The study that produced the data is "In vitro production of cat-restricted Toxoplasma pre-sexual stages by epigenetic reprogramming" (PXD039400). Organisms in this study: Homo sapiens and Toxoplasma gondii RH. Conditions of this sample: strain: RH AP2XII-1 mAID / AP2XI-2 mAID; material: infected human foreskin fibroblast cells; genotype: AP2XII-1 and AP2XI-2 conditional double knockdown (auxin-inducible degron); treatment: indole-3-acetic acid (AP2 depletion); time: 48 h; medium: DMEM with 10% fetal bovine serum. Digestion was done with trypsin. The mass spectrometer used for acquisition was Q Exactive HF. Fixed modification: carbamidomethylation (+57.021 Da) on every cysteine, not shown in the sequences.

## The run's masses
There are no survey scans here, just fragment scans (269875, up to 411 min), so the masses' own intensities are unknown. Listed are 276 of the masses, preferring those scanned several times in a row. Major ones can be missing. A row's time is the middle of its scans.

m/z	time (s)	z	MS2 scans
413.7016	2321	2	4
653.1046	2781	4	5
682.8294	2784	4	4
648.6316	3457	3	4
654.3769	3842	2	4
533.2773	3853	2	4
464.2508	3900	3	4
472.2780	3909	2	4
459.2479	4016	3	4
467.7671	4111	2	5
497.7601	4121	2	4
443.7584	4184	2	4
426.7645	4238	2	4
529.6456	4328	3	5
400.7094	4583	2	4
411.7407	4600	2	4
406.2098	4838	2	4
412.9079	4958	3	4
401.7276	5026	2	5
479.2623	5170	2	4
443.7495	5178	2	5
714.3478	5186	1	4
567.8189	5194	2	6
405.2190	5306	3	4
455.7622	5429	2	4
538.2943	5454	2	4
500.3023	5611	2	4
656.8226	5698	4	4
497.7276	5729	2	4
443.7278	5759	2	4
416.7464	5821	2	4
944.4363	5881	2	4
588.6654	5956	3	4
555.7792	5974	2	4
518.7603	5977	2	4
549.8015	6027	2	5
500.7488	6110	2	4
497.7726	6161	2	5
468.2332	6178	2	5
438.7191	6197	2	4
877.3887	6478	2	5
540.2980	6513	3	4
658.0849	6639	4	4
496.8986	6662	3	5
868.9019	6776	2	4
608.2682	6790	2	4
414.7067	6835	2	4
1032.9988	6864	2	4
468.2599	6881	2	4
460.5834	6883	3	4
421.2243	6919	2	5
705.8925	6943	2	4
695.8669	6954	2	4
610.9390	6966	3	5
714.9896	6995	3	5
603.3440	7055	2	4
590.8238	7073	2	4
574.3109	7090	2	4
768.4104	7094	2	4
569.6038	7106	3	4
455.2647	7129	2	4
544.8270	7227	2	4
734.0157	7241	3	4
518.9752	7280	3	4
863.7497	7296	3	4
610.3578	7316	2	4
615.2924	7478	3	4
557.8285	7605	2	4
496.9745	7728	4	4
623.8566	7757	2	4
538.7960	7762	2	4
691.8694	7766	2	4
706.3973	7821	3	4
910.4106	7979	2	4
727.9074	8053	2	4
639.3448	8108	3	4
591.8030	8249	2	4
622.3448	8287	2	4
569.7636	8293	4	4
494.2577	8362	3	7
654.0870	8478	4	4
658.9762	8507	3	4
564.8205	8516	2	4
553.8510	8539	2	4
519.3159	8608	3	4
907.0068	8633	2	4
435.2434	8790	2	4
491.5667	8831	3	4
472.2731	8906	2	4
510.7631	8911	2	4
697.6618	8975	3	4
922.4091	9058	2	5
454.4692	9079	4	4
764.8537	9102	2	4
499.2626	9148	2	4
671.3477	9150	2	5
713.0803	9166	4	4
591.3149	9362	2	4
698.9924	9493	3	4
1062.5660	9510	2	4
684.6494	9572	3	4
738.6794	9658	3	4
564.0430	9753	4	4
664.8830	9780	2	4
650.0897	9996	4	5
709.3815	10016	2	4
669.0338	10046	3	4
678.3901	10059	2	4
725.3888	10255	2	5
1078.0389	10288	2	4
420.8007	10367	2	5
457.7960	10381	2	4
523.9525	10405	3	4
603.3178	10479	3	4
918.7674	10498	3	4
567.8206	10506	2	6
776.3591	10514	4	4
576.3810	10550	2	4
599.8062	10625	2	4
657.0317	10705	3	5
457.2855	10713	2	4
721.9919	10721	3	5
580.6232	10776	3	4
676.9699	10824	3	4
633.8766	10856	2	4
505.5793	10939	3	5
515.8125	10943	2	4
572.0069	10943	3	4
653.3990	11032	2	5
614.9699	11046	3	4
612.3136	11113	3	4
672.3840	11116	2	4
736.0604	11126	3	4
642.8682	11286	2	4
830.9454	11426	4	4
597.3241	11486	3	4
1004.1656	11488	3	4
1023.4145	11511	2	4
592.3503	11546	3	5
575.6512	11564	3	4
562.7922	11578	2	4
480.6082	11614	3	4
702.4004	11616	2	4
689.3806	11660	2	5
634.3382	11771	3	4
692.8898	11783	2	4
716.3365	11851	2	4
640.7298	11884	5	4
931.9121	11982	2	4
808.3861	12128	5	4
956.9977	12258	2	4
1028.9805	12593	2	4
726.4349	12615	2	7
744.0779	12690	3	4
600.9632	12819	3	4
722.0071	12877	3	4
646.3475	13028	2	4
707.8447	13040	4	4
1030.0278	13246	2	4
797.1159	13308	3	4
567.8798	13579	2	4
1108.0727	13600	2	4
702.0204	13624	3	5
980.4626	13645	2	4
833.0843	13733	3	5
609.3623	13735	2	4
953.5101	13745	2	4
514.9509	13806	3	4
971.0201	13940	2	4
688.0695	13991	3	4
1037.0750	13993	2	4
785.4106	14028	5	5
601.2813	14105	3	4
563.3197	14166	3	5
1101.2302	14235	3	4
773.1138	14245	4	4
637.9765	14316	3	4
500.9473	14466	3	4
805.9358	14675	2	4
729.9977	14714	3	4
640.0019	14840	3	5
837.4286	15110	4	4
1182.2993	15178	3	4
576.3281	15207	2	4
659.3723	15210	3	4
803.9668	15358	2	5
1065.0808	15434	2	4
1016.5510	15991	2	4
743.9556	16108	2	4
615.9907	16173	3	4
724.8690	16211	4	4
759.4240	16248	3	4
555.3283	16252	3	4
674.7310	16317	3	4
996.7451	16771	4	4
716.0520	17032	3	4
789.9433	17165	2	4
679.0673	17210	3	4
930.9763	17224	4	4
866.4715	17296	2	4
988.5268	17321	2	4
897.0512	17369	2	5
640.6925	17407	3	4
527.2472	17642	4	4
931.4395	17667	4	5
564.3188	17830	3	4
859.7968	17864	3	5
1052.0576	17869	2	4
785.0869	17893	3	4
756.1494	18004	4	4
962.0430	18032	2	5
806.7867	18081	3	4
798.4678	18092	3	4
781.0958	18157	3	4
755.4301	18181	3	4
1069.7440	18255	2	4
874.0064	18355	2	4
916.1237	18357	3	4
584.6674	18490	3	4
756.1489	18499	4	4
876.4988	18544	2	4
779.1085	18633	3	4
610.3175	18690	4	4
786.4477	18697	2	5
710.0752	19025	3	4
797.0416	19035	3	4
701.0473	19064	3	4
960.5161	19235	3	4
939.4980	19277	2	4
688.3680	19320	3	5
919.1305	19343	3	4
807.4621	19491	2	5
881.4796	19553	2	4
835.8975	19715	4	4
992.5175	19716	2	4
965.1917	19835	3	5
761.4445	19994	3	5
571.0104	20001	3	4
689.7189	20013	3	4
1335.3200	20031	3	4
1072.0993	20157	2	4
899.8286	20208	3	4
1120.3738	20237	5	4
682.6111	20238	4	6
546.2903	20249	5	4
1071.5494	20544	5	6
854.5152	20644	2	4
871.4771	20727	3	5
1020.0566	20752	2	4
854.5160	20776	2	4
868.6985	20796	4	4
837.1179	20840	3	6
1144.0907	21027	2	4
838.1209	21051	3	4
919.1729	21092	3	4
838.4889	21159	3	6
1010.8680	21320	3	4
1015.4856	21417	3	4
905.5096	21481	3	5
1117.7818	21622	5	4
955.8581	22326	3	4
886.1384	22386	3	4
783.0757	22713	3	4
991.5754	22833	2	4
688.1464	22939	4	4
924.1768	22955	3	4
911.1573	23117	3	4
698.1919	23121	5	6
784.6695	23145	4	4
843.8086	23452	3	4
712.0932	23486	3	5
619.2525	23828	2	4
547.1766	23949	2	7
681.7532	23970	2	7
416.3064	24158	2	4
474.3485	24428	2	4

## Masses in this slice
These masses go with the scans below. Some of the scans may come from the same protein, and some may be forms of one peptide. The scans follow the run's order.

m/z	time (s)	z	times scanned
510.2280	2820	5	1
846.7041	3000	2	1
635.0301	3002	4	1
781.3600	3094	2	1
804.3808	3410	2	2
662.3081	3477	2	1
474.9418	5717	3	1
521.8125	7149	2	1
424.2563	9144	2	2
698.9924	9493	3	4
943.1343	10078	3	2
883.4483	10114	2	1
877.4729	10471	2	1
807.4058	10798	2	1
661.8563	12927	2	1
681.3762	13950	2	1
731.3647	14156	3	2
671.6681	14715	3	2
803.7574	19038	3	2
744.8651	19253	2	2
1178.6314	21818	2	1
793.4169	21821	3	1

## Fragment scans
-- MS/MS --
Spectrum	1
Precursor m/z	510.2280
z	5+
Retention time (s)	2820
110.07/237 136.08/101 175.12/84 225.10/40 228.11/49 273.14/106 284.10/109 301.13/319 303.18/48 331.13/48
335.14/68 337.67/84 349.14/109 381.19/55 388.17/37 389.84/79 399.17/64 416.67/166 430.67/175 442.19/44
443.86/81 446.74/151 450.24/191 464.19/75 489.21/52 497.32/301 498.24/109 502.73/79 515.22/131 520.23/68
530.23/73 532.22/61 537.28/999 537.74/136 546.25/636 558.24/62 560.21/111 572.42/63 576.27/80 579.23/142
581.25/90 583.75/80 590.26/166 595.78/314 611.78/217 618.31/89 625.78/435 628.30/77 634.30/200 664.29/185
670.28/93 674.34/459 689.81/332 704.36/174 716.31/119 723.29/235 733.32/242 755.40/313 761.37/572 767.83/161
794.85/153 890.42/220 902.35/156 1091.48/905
Peak assignments:
| m/z | ion |
|---|---|
| 175.12 | y1+ +R |
| 303.18 | y2+ +Q |
| 450.24 | y3+ +F |
| 537.28 | y4+ +S |
| 674.34 | y5+ +H |
| 337.67 | y5++ |
| 761.37 | y6+ +S |
| 381.19 | y6++ |
| 890.42 | y7+ +E |
| 502.73 | y8++ +N |
| 1091.48 | y9+ +S |
| 546.25 | y9++ |
| 595.78 | y10++ +V |
| 794.85 | y14++ |
| 530.23 | y14+++ |
| 301.13 | b2+ +YH |
| 464.19 | b3+ +Y |
| 579.23 | b4+ +D |
| 723.29 | b6+ +SG |
| 430.67 | b7++ +H |
| 515.22 | b14+++ |
| 537.74 | y9-NH3++ |
| 558.24 | b10-H2O++ |
| 670.28 | b12-H2O++ |
| 273.14 | a2+ |
| 225.10 | SH internal |
| 331.13 | SNE internal |
| 399.17 | SSSH internal |
| 110.07 | H immonium |
| 136.08 | Y immonium |
Candidate peptides:
1) YHYDSGHVSSSHVSNESHSFQR - 0.99

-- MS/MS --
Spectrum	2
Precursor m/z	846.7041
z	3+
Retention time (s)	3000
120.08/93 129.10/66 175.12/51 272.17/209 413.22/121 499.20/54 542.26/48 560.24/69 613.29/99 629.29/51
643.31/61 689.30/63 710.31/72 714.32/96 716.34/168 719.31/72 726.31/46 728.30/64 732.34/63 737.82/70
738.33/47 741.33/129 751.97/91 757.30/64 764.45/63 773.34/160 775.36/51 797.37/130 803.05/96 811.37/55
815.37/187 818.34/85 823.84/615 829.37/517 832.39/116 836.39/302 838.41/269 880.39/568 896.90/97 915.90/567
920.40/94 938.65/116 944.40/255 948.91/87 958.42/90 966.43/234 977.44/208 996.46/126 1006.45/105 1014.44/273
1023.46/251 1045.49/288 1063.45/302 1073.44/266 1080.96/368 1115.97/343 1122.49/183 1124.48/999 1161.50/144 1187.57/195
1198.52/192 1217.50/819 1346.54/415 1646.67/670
Peak assignments:
| m/z | ion |
|---|---|
| 413.22 | y3+ +HEK |
| 542.26 | y4+ +E |
| 613.29 | y5+ +A |
| 829.37 | y7+ +SE |
| 944.40 | y8+ +D |
| 1073.44 | y9+ +E |
| 1217.50 | y11+ +GS |
| 1346.54 | y12+ +E |
| 737.82 | y13++ +K |
| 1646.67 | y15+ +GD |
| 823.84 | y15++ |
| 880.39 | y16++ +I |
| 915.90 | y17++ +A |
| 966.43 | y18++ +T |
| 1023.46 | y19++ +N |
| 1080.96 | y20++ +D |
| 1124.48 | y21++ +S |
| 1063.45 | b11+ |
| 129.10 | y1-H2O+ |
| 811.37 | y7-H2O+ |
| 1014.44 | y19-H2O++ |
| 1115.97 | y21-NH3++ |
| 689.30 | b7-H2O+ |
| 1122.49 | b22-H2O++ |
| 120.08 | F immonium |
Candidate peptides:
1) AAFSDNTAIGDKEGSEDSEAEHEK selected as M+1 - 0.99

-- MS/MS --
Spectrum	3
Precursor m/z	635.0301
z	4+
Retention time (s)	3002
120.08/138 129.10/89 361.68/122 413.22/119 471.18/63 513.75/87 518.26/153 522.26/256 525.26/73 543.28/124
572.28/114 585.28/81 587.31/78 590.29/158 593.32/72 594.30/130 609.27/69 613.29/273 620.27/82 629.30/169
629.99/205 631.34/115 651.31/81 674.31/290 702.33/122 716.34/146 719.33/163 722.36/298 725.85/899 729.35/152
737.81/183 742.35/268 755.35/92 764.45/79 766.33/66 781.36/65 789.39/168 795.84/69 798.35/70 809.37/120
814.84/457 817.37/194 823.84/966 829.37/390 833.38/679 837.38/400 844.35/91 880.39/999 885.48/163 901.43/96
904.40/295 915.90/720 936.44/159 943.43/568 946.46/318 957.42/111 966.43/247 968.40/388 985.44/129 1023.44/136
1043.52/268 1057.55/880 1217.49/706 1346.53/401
Peak assignments:
| m/z | ion |
|---|---|
| 413.22 | y3+ +HEK |
| 613.29 | y5+ +AE |
| 742.35 | y6+ +E |
| 829.37 | y7+ +S |
| 1217.49 | y11+ |
| 1346.53 | y12+ +E |
| 737.81 | y13++ +K |
| 823.84 | y15++ +GD |
| 880.39 | y16++ +I |
| 915.90 | y17++ +A |
| 966.43 | y18++ +T |
| 1023.44 | y19++ +N |
| 129.10 | y1-H2O+ |
| 814.84 | y15-H2O++ |
| 957.42 | y18-H2O++ |
| 120.08 | F immonium |
Candidate peptides:
1) AAFSDNTAIGDKEGSEDSEAEHEK - 0.99

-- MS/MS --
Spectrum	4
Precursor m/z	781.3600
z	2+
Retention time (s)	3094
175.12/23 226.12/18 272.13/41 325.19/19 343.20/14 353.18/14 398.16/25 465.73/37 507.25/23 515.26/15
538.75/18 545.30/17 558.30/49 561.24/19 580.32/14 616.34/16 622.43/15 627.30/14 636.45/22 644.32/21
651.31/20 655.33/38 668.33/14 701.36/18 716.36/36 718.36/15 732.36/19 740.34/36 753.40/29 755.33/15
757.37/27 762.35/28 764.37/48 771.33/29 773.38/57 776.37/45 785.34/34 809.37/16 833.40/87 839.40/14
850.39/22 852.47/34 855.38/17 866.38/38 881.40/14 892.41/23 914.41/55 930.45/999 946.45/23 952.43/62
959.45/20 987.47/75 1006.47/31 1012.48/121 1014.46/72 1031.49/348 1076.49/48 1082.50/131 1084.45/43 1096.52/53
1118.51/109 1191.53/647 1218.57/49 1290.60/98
Peak assignments:
| m/z | ion |
|---|---|
| 175.12 | y1+ +R |
| 545.30 | y5+ |
| 616.34 | y6+ +A |
| 776.37 | y7+ +C |
| 833.40 | y8+ +G |
| 930.45 | y9+ +P |
| 465.73 | y9++ |
| 1031.49 | y10+ +T |
| 1191.53 | y11+ +C |
| 1290.60 | y12+ +V |
| 272.13 | b3+ +EAA |
| 507.25 | y10-H2O++ |
| 353.18 | b4-H2O+ |
Candidate peptides:
1) EAAVCTPGCAAAVER - 0.99

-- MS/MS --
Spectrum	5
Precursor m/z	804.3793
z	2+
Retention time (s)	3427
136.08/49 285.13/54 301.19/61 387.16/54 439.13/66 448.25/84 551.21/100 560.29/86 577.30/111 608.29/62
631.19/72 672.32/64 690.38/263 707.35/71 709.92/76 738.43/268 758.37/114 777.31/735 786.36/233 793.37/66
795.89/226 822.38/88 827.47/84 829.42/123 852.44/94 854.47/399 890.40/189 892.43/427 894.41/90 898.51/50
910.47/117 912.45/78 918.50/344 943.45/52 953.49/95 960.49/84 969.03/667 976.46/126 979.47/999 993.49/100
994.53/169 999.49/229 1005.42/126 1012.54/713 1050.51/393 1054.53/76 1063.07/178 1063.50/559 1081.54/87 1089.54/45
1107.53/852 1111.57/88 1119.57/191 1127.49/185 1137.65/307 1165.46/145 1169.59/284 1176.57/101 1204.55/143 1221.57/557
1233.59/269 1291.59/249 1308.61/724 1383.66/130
Peak assignments:
| m/z | ion |
|---|---|
| 448.25 | y4+ |
| 577.30 | y5+ +E |
| 690.38 | y6+ +I |
| 892.43 | y8+ +SD |
| 979.47 | y9+ +S |
| 1050.51 | y10+ +A |
| 1107.53 | y11+ +G |
| 1221.57 | y12+ +N |
| 1308.61 | y13+ +S |
| 1204.55 | y12-NH3+ |
| 1291.59 | y13-NH3+ |
Candidate peptides:
1) DALSNGASSDIETATR - 0.99

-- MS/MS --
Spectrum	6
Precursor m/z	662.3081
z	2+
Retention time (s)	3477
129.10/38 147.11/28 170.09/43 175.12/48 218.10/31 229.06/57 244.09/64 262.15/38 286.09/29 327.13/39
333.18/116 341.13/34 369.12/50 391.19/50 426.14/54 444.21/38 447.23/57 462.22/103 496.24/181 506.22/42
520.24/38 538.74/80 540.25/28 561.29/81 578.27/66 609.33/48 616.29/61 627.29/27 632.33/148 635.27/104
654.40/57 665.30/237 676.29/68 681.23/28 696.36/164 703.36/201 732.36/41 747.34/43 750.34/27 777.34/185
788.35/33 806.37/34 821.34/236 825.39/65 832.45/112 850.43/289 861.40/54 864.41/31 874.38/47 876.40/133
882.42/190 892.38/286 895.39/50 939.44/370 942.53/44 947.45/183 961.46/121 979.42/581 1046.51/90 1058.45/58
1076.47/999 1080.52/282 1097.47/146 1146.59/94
Peak assignments:
| m/z | ion |
|---|---|
| 147.11 | y1+ +K |
| 333.18 | y3+ +AD |
| 462.22 | y4+ +E |
| 561.29 | y5+ +V |
| 632.33 | y6+ +A |
| 703.36 | y7+ +A |
| 850.43 | y8+ +F |
| 1080.52 | y10+ +TE |
| 244.09 | b2+ +DQ |
| 129.10 | y1-H2O+ |
| 444.21 | y4-H2O+ |
| 327.13 | b3-H2O+ |
Candidate peptides:
1) DQTEFAAVEADK - 0.99
Looks chimeric with: NMPSAWEDESR (2+), giving y1+ 175.12, y2+ 262.15, y3+ 391.19, y4+ 506.22, y5+ 635.27, y6+ 821.34, y7+ 892.38, y8+ 979.42, y9+ 1076.47

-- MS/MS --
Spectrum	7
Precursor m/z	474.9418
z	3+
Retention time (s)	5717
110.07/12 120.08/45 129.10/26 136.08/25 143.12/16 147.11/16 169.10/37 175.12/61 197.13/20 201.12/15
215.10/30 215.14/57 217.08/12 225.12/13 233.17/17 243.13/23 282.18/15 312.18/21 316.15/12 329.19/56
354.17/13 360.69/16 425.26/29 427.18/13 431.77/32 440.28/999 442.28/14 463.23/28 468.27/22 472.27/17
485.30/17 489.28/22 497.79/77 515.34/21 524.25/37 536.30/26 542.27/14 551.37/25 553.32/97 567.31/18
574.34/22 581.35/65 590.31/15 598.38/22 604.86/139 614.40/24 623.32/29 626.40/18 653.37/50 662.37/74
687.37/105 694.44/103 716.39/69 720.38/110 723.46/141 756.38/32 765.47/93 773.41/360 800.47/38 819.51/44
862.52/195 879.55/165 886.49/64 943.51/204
Peak assignments:
| m/z | ion |
|---|---|
| 175.12 | y1+ +R |
| 329.19 | y3+ +PG |
| 485.30 | y4+ +R |
| 598.38 | y5+ +L |
| 879.55 | y8+ +PAL |
| 440.28 | y8++ |
| 497.79 | y9++ +D |
| 604.86 | y11++ +TL |
| 662.37 | y12++ +D |
| 215.10 | b2+ +VD |
| 316.15 | b3+ +T |
| 468.27 | y4-NH3+ |
| 581.35 | y5-NH3+ |
| 694.44 | y6-NH3+ |
| 765.47 | y7-NH3+ |
| 862.52 | y8-NH3+ |
| 431.77 | y8-NH3++ |
| 489.28 | y9-NH3++ |
| 653.37 | y12-H2O++ |
| 169.10 | PA internal |
| 197.13 | TL-H2O internal |
| 215.14 | TL internal |
| 217.08 | DT internal |
| 282.18 | PAL internal |
| 551.37 | PALLR internal |
Candidate peptides:
1) VDTLDPALLRPGR - 0.99

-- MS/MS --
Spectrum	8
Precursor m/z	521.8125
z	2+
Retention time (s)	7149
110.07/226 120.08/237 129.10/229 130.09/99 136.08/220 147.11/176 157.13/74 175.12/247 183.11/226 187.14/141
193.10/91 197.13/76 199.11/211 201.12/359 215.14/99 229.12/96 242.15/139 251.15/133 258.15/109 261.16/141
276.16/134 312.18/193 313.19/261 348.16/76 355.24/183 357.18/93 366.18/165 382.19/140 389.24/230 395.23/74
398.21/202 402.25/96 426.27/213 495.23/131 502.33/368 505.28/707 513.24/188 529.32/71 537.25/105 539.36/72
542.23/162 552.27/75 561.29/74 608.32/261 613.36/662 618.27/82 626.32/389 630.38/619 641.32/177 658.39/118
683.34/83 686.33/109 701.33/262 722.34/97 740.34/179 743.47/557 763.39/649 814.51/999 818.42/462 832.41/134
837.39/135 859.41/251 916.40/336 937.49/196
Peak assignments:
| m/z | ion |
|---|---|
| 147.11 | y1+ +K |
| 276.16 | y2+ +E |
| 389.24 | y3+ +L |
| 502.33 | y4+ +L |
| 630.38 | y5+ +Q |
| 743.47 | y6+ +L |
| 814.51 | y7+ +A |
| 229.12 | b2+ +EV |
| 129.10 | y1-H2O+ |
| 130.09 | y1-NH3+ |
| 258.15 | y2-H2O+ |
| 613.36 | y5-NH3+ |
| 395.23 | b4-H2O+ |
| 201.12 | a2+ |
| 313.19 | ALQ internal |
| 355.24 | LQL internal |
| 426.27 | ALQL internal |
Candidate peptides:
1) EVALQLLEK - 0.99

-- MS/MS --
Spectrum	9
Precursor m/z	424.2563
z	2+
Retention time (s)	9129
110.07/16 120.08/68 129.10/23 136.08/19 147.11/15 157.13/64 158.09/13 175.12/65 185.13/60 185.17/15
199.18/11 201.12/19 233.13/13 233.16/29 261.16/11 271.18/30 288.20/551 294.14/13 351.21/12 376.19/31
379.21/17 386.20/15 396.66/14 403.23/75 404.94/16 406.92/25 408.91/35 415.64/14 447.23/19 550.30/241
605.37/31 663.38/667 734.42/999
Peak assignments:
| m/z | ion |
|---|---|
| 175.12 | y1+ +R |
| 288.20 | y2+ +I |
| 403.23 | y3+ +D |
| 550.30 | y4+ +F |
| 663.38 | y5+ +L |
| 734.42 | y6+ +A |
| 185.13 | b2+ +IA |
| 158.09 | y1-NH3+ |
| 271.18 | y2-NH3+ |
| 386.20 | y3-NH3+ |
| 157.13 | a2+ |
| 233.16 | LF-CO internal |
| 261.16 | LF internal |
| 376.19 | LFD internal |
| 447.23 | ALFD internal |
| 120.08 | F immonium |
Candidate peptides:
1) IALFDIR - 0.98

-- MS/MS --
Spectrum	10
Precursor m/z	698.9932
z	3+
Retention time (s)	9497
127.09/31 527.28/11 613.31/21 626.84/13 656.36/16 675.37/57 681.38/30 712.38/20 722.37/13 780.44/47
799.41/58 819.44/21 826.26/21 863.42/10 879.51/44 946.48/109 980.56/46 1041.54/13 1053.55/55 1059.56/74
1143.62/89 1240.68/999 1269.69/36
Peak assignments:
| m/z | ion |
|---|---|
| 613.31 | y5+ |
| 712.38 | y6+ +V |
| 799.41 | y7+ +S |
| 946.48 | y8+ +F |
| 1059.56 | y9+ +L |
| 1269.69 | y11+ +PL |
| 826.26 | b7+ |
| 626.84 | y11-NH3++ |
Candidate peptides:
1) ESCGDYNPLLFSVSDVHR - 0.90

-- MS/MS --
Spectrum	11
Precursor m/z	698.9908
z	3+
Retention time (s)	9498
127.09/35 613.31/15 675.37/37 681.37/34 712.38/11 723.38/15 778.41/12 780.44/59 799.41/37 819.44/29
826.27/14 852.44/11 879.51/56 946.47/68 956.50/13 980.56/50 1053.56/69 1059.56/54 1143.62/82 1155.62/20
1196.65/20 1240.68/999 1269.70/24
The same precursor as scan 10 and at about the same time. Shared peaks include scan 10's b7+, y5+, y6+, y7+, y8+, y9+ and y11+.
Peak assignments:
| m/z | ion |
|---|---|
| 613.31 | y5+ |
| 712.38 | y6+ +V |
| 799.41 | y7+ +S |
| 946.47 | y8+ +F |
| 1059.56 | y9+ +L |
| 1269.70 | y11+ +PL |
| 826.27 | b7+ |
| 1155.62 | y10-NH3+ |
Candidate peptides:
1) ESCGDYNPLLFSVSDVHR - 0.90

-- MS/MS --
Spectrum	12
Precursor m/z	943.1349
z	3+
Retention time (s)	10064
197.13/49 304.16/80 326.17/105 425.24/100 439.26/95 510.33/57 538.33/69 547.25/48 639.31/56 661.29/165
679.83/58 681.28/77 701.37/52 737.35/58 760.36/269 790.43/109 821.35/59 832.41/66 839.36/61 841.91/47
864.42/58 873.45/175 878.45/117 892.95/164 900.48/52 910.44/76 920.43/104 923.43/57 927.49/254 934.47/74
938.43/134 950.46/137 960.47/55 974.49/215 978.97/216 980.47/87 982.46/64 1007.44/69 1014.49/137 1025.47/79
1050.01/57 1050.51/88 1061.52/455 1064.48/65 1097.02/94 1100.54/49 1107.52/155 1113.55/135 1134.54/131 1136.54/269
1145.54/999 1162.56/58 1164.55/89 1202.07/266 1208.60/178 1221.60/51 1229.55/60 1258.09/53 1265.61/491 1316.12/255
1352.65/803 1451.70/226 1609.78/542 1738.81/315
Peak assignments:
| m/z | ion |
|---|---|
| 304.16 | y2+ +ER |
| 547.25 | y5+ +AGD |
| 661.29 | y6+ +N |
| 760.36 | y7+ +V |
| 873.45 | y8+ +L |
| 974.49 | y9+ +T |
| 1061.52 | y10+ +S |
| 1208.60 | y11+ +F |
| 1265.61 | y12+ +G |
| 1352.65 | y13+ +S |
| 1451.70 | y14+ +V |
| 1609.78 | y16+ +GT |
| 1097.02 | y21++ |
| 1145.54 | y22++ +P |
| 1202.07 | y23++ +L |
| 1316.12 | y25++ +VE |
| 197.13 | b2+ +VP |
| 425.24 | b4+ +VE |
| 538.33 | b5+ +L |
| 1136.54 | y22-H2O++ |
| 1258.09 | y24-NH3++ |
| 679.83 | b13-H2O++ |
| 510.33 | a5+ |
| 326.17 | PVE internal |
| 439.26 | PVEL internal |
Candidate peptides:
1) VPVELPTESHEGTVSGFSTLVNAGDER - 0.99

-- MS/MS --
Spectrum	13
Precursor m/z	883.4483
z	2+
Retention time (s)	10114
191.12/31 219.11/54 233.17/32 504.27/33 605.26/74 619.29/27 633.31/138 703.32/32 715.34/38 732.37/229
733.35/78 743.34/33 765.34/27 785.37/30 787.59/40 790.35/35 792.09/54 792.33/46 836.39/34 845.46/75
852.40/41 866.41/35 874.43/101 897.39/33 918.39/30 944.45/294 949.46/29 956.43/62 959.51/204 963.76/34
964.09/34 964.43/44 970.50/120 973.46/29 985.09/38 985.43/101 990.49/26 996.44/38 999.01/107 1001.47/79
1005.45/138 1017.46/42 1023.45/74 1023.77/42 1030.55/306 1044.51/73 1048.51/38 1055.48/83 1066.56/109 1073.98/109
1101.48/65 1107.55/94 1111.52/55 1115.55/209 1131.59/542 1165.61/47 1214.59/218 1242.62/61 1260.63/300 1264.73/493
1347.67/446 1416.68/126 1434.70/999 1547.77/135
Peak assignments:
| m/z | ion |
|---|---|
| 504.27 | y4+ |
| 633.31 | y5+ +E |
| 732.37 | y6+ +V |
| 845.46 | y7+ +L |
| 959.51 | y8+ +N |
| 1030.55 | y9+ +A |
| 1131.59 | y10+ +T |
| 1260.63 | y11+ +E |
| 1347.67 | y12+ +S |
| 1434.70 | y13+ +S |
| 1547.77 | y14+ +I |
| 219.11 | b2+ +AF |
| 715.34 | y6-NH3+ |
| 1242.62 | y11-H2O+ |
| 1416.68 | y13-H2O+ |
| 191.12 | a2+ |
Candidate peptides:
1) AFISSETANLVEEEVK - 0.99

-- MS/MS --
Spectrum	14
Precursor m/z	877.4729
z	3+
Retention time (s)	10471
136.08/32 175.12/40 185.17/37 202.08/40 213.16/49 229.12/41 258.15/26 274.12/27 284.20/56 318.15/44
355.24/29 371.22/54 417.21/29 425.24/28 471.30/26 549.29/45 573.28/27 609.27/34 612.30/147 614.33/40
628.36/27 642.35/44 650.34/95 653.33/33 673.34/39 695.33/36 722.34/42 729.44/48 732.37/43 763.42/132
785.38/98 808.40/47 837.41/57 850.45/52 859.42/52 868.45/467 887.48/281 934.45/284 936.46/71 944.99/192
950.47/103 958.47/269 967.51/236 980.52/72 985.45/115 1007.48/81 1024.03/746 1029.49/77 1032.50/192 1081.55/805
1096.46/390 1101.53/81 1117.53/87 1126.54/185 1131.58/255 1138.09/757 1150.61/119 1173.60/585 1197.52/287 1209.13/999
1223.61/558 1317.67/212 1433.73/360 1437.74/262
Peak assignments:
| m/z | ion |
|---|---|
| 175.12 | y1+ +R |
| 673.34 | y5+ |
| 958.47 | y8+ +PST |
| 1029.49 | y9+ +A |
| 1126.54 | y10+ +P |
| 1223.61 | y11+ +P |
| 612.30 | y11++ |
| 1433.73 | y13+ +PI |
| 887.48 | y16++ +ALR |
| 944.99 | y17++ +D |
| 980.52 | y18++ +A |
| 1024.03 | y19++ +S |
| 1081.55 | y20++ +D |
| 1138.09 | y21++ +L |
| 1173.60 | y22++ +A |
| 1209.13 | y23++ +A |
| 213.16 | b2+ +VL |
| 284.20 | b3+ +A |
| 355.24 | b4+ +A |
| 185.17 | a2+ |
| 229.12 | LD internal |
| 136.08 | Y immonium |
Candidate peptides:
1) VLAALDSADALRPIPPAPSTYTYAR selected as M+1 - 0.99

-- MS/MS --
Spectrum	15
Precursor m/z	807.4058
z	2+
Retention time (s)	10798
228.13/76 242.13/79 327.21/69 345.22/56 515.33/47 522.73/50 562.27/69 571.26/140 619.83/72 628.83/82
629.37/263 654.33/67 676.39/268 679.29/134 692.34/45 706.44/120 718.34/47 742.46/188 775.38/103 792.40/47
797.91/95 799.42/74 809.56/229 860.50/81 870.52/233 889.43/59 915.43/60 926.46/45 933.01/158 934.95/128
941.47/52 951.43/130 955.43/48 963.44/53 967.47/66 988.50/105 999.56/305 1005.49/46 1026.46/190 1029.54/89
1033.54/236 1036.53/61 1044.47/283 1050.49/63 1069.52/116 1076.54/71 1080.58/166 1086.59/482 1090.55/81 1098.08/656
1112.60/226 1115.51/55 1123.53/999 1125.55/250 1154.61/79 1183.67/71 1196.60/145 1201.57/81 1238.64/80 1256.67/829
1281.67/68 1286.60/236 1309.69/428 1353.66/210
Peak assignments:
| m/z | ion |
|---|---|
| 1026.46 | y8+ |
| 1123.53 | y9+ +P |
| 562.27 | y9++ |
| 1286.60 | y10+ +Y |
| 228.13 | b2+ +IN |
| 327.21 | b3+ +V |
Candidate peptides:
1) INVYPFCDVQMVK selected as M+1 - 0.55
2) other - 0.45

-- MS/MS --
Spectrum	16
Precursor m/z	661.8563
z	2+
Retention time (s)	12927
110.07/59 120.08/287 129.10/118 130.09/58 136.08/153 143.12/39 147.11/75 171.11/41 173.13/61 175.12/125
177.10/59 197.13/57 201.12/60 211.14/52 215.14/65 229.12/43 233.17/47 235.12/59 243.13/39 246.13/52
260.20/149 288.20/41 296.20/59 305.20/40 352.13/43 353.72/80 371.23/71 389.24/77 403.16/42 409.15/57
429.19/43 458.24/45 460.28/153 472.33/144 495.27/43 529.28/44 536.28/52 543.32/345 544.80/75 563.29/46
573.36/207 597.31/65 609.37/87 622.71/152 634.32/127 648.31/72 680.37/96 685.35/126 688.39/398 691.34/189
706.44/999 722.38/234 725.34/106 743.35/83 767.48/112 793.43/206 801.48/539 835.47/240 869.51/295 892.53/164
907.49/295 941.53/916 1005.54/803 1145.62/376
Peak assignments:
| m/z | ion |
|---|---|
| 147.11 | y1+ +K |
| 260.20 | y2+ +L |
| 389.24 | y3+ +E |
| 460.28 | y4+ +A |
| 573.36 | y5+ +L |
| 688.39 | y6+ +D |
| 801.48 | y7+ +L |
| 1005.54 | y9+ +GM(+15.99) |
| 171.11 | b2+ +LG |
| 129.10 | y1-H2O+ |
| 130.09 | y1-NH3+ |
| 371.23 | y3-H2O+ |
| 941.53 | y9-CH4SO+ |
| 1145.62 | y11-CH4SO+ |
| 143.12 | a2+ |
| 352.13 | FGM(+15.99) internal |
| 120.08 | F immonium |
Candidate peptides:
1) LGFGM(+15.99)LDLAELK - 0.99

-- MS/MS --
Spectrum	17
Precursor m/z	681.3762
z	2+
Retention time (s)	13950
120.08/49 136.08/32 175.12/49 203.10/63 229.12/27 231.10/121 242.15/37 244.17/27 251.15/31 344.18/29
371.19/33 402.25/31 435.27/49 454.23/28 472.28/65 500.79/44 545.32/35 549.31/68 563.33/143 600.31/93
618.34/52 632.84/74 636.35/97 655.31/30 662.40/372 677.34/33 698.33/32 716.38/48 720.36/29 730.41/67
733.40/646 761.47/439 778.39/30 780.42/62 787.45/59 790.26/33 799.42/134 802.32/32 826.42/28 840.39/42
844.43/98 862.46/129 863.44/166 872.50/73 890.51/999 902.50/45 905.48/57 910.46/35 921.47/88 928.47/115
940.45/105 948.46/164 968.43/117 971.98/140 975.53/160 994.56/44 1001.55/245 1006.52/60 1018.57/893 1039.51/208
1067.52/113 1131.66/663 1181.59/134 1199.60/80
Peak assignments:
| m/z | ion |
|---|---|
| 175.12 | y1+ +R |
| 435.27 | y3+ +FL |
| 563.33 | y4+ +Q |
| 662.40 | y5+ +V |
| 761.47 | y6+ +V |
| 890.51 | y7+ +E |
| 1018.57 | y8+ +Q |
| 1131.66 | y9+ +L |
| 231.10 | b2+ +TE |
| 344.18 | b3+ +L |
| 799.42 | b7+ |
| 545.32 | y4-H2O+ |
| 872.50 | y7-H2O+ |
| 1001.55 | y8-NH3+ |
| 500.79 | y8-H2O++ |
| 454.23 | b4-H2O+ |
| 910.46 | b8-NH3+ |
| 203.10 | a2+ |
| 229.12 | EV internal |
| 242.15 | LQ internal |
| 371.19 | ELQ internal |
| 120.08 | F immonium |
Candidate peptides:
1) TELQEVVQFLR - 0.99

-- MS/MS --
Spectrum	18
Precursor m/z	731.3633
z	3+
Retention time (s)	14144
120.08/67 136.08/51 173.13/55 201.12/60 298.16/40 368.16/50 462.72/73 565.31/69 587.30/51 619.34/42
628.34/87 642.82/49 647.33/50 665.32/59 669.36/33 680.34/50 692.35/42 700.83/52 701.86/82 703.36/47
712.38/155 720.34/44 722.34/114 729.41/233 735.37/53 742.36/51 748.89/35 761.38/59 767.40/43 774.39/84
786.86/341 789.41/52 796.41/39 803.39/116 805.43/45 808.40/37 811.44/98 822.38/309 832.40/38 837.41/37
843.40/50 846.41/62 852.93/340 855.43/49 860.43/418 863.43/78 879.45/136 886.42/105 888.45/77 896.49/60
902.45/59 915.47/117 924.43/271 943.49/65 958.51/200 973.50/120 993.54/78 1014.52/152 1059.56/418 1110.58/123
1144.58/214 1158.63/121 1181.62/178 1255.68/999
Peak assignments:
| m/z | ion |
|---|---|
| 811.44 | y7+ |
| 958.51 | y8+ +F |
| 1059.56 | y9+ +T |
| 1158.63 | y10+ +V |
| 1255.68 | y11+ +P |
| 628.34 | y11++ |
| 619.34 | y11-H2O++ |
| 120.08 | F immonium |
Candidate peptides:
1) AAEGAENFFPVTFVELHGTR - 0.90

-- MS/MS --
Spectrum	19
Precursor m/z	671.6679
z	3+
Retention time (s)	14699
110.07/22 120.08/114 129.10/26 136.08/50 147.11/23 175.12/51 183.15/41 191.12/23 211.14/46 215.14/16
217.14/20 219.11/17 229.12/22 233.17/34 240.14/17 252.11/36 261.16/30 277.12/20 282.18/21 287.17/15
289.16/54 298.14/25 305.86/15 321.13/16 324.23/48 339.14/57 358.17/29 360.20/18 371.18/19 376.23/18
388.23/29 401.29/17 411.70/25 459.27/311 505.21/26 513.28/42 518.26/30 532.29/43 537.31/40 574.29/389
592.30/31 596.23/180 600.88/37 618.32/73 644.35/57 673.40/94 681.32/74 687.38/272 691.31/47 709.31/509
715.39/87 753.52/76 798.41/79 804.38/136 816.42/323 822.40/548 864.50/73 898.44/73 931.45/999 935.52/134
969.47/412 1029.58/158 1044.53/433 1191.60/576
Peak assignments:
| m/z | ion |
|---|---|
| 175.12 | y1+ +R |
| 289.16 | y3+ +GG |
| 388.23 | y4+ +V |
| 459.27 | y5+ +A |
| 574.29 | y6+ +D |
| 687.38 | y7+ +L |
| 816.42 | y8+ +E |
| 931.45 | y9+ +D |
| 1044.53 | y10+ +L |
| 1191.60 | y11+ +F |
| 252.11 | b2+ +NH |
| 339.14 | b3+ +S |
| 596.23 | b5+ +PC |
| 709.31 | b6+ +I |
| 822.40 | b7+ +I |
| 411.70 | b7++ |
| 969.47 | b8+ +F |
| 798.41 | y8-H2O+ |
| 321.13 | b3-H2O+ |
| 691.31 | b6-H2O+ |
| 804.38 | b7-H2O+ |
| 681.32 | a6+ |
| 229.12 | LD internal |
| 233.17 | IF-CO internal |
| 261.16 | IF internal |
| 110.07 | H immonium |
| 120.08 | F immonium |
Candidate peptides:
1) NHSPCIIFLDELDAVGGR - 0.99

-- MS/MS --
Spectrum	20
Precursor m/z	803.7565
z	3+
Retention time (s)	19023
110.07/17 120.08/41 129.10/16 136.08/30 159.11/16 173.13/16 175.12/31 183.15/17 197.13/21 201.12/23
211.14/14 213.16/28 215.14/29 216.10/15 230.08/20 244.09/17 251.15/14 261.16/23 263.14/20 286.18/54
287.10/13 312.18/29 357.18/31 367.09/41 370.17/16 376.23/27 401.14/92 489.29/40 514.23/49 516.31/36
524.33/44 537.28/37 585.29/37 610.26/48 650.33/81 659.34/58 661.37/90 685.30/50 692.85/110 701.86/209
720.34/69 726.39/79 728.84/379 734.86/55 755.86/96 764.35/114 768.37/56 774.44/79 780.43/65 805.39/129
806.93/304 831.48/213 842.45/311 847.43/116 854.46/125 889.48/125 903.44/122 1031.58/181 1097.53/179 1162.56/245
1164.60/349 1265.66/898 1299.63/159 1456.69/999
Peak assignments:
| m/z | ion |
|---|---|
| 175.12 | y1+ +R |
| 489.29 | y4+ +SLN |
| 661.37 | y6+ +TA |
| 774.44 | y7+ +I |
| 889.48 | y8+ +D |
| 1164.60 | y10+ +FQ |
| 1265.66 | y11+ +T |
| 701.86 | y12++ +H |
| 806.93 | y14++ +PL |
| 842.45 | y15++ +A |
| 230.08 | b2+ +ND |
| 287.10 | b3+ +G |
| 401.14 | b4+ +N |
| 514.23 | b5+ +I |
| 726.39 | b7+ +LV |
| 692.85 | y12-H2O++ |
| 173.13 | SL-CO internal |
| 183.15 | PL-CO internal |
| 197.13 | IT-H2O internal |
| 201.12 | SL internal |
| 211.14 | PL internal |
| 213.16 | LV internal |
| 215.14 | IT internal |
| 216.10 | QD-CO internal |
| 244.09 | QD internal |
| 251.15 | LH internal |
| 286.18 | ITA internal |
| 357.18 | QDI internal |
| 110.07 | H immonium |
| 120.08 | F immonium |
Candidate peptides:
1) NDGNILVAPLHTFQDITASLNR - 0.99

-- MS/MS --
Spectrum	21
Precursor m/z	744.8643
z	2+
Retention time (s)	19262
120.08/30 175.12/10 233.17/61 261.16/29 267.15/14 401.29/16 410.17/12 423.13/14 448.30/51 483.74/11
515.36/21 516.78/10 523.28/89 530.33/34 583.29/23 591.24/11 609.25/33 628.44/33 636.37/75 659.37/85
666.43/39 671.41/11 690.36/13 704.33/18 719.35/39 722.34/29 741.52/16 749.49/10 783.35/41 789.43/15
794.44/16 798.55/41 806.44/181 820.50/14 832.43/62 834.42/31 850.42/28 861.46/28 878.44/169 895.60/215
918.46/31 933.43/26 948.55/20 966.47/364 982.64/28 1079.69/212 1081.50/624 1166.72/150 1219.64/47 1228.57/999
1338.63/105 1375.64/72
Peak assignments:
| m/z | ion |
|---|---|
| 175.12 | y1+ +R |
| 401.29 | y3+ +LL |
| 530.33 | y4+ +E |
| 659.37 | y5+ +E |
| 806.44 | y6+ +F |
| 966.47 | y7+ +C |
| 483.74 | y7++ |
| 1081.50 | y8+ +D |
| 1228.57 | y9+ +F |
| 1375.64 | y10+ +F |
| 261.16 | b2+ +LF |
| 233.17 | a2+ |
| 410.17 | FFD internal |
| 423.13 | FDC internal |
| 120.08 | F immonium |
Candidate peptides:
1) LFFDCFEELLR - 0.99
Looks chimeric with: TSEQYLQTISPSPGLLAALLK (3+), giving y5+ 515.36, b5+ 609.25, y6+ 628.44, b6+ 722.34, y7+ 741.52, y8+ 798.55, y9+ 895.60, y11+ 1079.69, y12+ 1166.72

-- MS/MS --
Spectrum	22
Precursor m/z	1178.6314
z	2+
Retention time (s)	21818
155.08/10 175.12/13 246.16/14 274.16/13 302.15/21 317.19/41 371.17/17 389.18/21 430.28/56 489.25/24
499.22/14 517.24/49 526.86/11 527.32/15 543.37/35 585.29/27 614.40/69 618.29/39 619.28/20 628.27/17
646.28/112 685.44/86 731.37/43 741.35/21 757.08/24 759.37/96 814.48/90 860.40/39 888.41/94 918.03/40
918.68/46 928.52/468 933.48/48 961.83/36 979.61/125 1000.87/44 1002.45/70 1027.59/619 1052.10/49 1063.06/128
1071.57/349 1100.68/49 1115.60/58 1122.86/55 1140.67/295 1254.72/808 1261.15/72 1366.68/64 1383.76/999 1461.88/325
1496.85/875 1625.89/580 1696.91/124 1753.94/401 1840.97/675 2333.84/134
Peak assignments:
| m/z | ion |
|---|---|
| 175.12 | y1+ +R |
| 246.16 | y2+ +A |
| 317.19 | y3+ +A |
| 430.28 | y4+ +L |
| 543.37 | y5+ +L |
| 614.40 | y6+ +A |
| 685.44 | y7+ +A |
| 814.48 | y8+ +E |
| 928.52 | y9+ +N |
| 1027.59 | y10+ +V |
| 1140.67 | y11+ +L |
| 1254.72 | y12+ +N |
| 1383.76 | y13+ +E |
| 1496.85 | y14+ +L |
| 1625.89 | y15+ +E |
| 1696.91 | y16+ +A |
| 1753.94 | y17+ +G |
| 1840.97 | y18+ +S |
| 1071.57 | y21++ +PGF |
| 731.37 | b8+ |
| 860.40 | b9+ +E |
| 1063.06 | y21-NH3++ |
| 155.08 | PG internal |
| 302.15 | PGF internal |
| 389.18 | PGFS internal |
| 517.24 | PGFSGA internal |
Candidate peptides:
1) ITPGFSGAELENLVNEAALLAAR - 0.99

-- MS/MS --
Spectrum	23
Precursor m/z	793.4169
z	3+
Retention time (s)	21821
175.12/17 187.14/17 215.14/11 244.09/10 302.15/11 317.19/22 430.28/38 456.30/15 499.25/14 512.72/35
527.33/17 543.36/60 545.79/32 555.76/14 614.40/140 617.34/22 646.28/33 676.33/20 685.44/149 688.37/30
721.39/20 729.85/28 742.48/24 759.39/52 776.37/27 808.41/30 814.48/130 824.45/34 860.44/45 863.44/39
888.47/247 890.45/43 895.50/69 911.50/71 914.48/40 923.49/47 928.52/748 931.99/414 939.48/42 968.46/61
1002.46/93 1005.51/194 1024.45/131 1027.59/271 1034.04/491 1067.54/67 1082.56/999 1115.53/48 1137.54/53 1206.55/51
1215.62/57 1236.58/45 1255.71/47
Relative to scan 22, the neutral mass is about 21.98 Da heavier. Recurring here: that scan's y3+, y4+, y5+, y6+, y7+, y8+, y9+ and y10+. Moved by the same mass, divided by the ion's charge: scan 22's y21++ to 1082.56.
Peak assignments:
| m/z | ion |
|---|---|
| 175.12 | y1+ +R |
| 317.19 | y3+ +AA |
| 430.28 | y4+ +L |
| 543.36 | y5+ +L |
| 614.40 | y6+ +A |
| 685.44 | y7+ +A |
| 814.48 | y8+ +E |
| 928.52 | y9+ +N |
| 1027.59 | y10+ +V |
| 888.47 | y17++ |
| 931.99 | y18++ +S |
| 1005.51 | y19++ +F |
| 1034.04 | y20++ +G |
| 1082.56 | y21++ +P |
| 215.14 | b2+ +IT |
| 911.50 | y9-NH3+ |
| 187.14 | a2+ |
| 244.09 | EN internal |
| 302.15 | PGF internal |
Candidate peptides:
1) ITPGFSGAELENLVNEAALLAAR plus a sodium ion in place of a proton (+21.982 Da), site not determined - 0.90

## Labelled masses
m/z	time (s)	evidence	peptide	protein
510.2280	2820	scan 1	YHYDSGHVSSSHVSNESHSFQR	Cell division protein, putative (A0A0F7UWQ2)
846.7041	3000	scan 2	AAFSDNTAIGDKEGSEDSEAEHEK selected as M+1	Cell division protein, putative (A0A0F7UWQ2)
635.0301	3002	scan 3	AAFSDNTAIGDKEGSEDSEAEHEK	Cell division protein, putative (A0A0F7UWQ2)
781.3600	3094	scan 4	EAAVCTPGCAAAVER	Phosphatidylinositol 3-and 4-kinase domain-containing protein (A0A0F7USU0)
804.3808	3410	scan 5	DALSNGASSDIETATR	Cell division protein, putative (A0A0F7UWQ2)
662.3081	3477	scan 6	DQTEFAAVEADK	Cell division protein, putative (A0A0F7UWQ2)
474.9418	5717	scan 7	VDTLDPALLRPGR	Cell division protein, putative (A0A0F7UWQ2)
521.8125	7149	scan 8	EVALQLLEK	Cell division protein, putative (A0A0F7UWQ2)
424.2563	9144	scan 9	IALFDIR	Phosphatidylinositol 3-and 4-kinase domain-containing protein (A0A0F7USU0)
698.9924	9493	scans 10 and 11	ESCGDYNPLLFSVSDVHR	Phosphatidylinositol 3-and 4-kinase domain-containing protein (A0A0F7USU0)
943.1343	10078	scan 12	VPVELPTESHEGTVSGFSTLVNAGDER	Cell division protein, putative (A0A0F7UWQ2)
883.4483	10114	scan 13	AFISSETANLVEEEVK	Cell division protein, putative (A0A0F7UWQ2)
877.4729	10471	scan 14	VLAALDSADALRPIPPAPSTYTYAR selected as M+1	Cell division protein, putative (A0A0F7UWQ2)
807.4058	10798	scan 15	INVYPFCDVQMVK selected as M+1 (uncertain)	Phosphatidylinositol 3-and 4-kinase domain-containing protein (A0A0F7USU0), if the peptide is right
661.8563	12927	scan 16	LGFGM(+15.99)LDLAELK	Phosphatidylinositol 3-and 4-kinase domain-containing protein (A0A0F7USU0)
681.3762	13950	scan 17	TELQEVVQFLR	Cell division protein, putative (A0A0F7UWQ2)
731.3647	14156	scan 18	AAEGAENFFPVTFVELHGTR	Phosphatidylinositol 3-and 4-kinase domain-containing protein (A0A0F7USU0)
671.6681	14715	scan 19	NHSPCIIFLDELDAVGGR	Cell division protein, putative (A0A0F7UWQ2)
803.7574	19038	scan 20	NDGNILVAPLHTFQDITASLNR	Phosphatidylinositol 3-and 4-kinase domain-containing protein (A0A0F7USU0)
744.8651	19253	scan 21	LFFDCFEELLR	Phosphatidylinositol 3-and 4-kinase domain-containing protein (A0A0F7USU0)
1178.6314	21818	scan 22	ITPGFSGAELENLVNEAALLAAR	Cell division protein, putative (A0A0F7UWQ2)
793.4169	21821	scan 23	ITPGFSGAELENLVNEAALLAAR with a sodium ion in place of a proton (+21.982 Da) (unlocalised)	Cell division protein, putative (A0A0F7UWQ2)

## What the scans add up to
- Scans 1, 2, 3, 5, 6, 7, 8, 12, 13, 14, 17, 19, 22 and 23: 12 peptides of Cell division protein, putative (BN1205_074980, A0A0F7UWQ2, Toxoplasma gondii). These scans cover residues 107-131, 203-224, 361-371, 441-458, 501-513, 539-565, 628-651, 669-691, 801-816, 845-860, 883-891 and 948-959 of its 1250 residues.
- Scans 4, 9, 10, 11, 16, 18, 20 and 21: 7 peptides of Phosphatidylinositol 3-and 4-kinase domain-containing protein (BN1205_055300, A0A0F7USU0, Toxoplasma gondii). These scans cover residues 36-55, 313-337, 344-365, 567-578, 862-876 and 1158-1168 of its 1240 residues. Scan 15 may belong here too.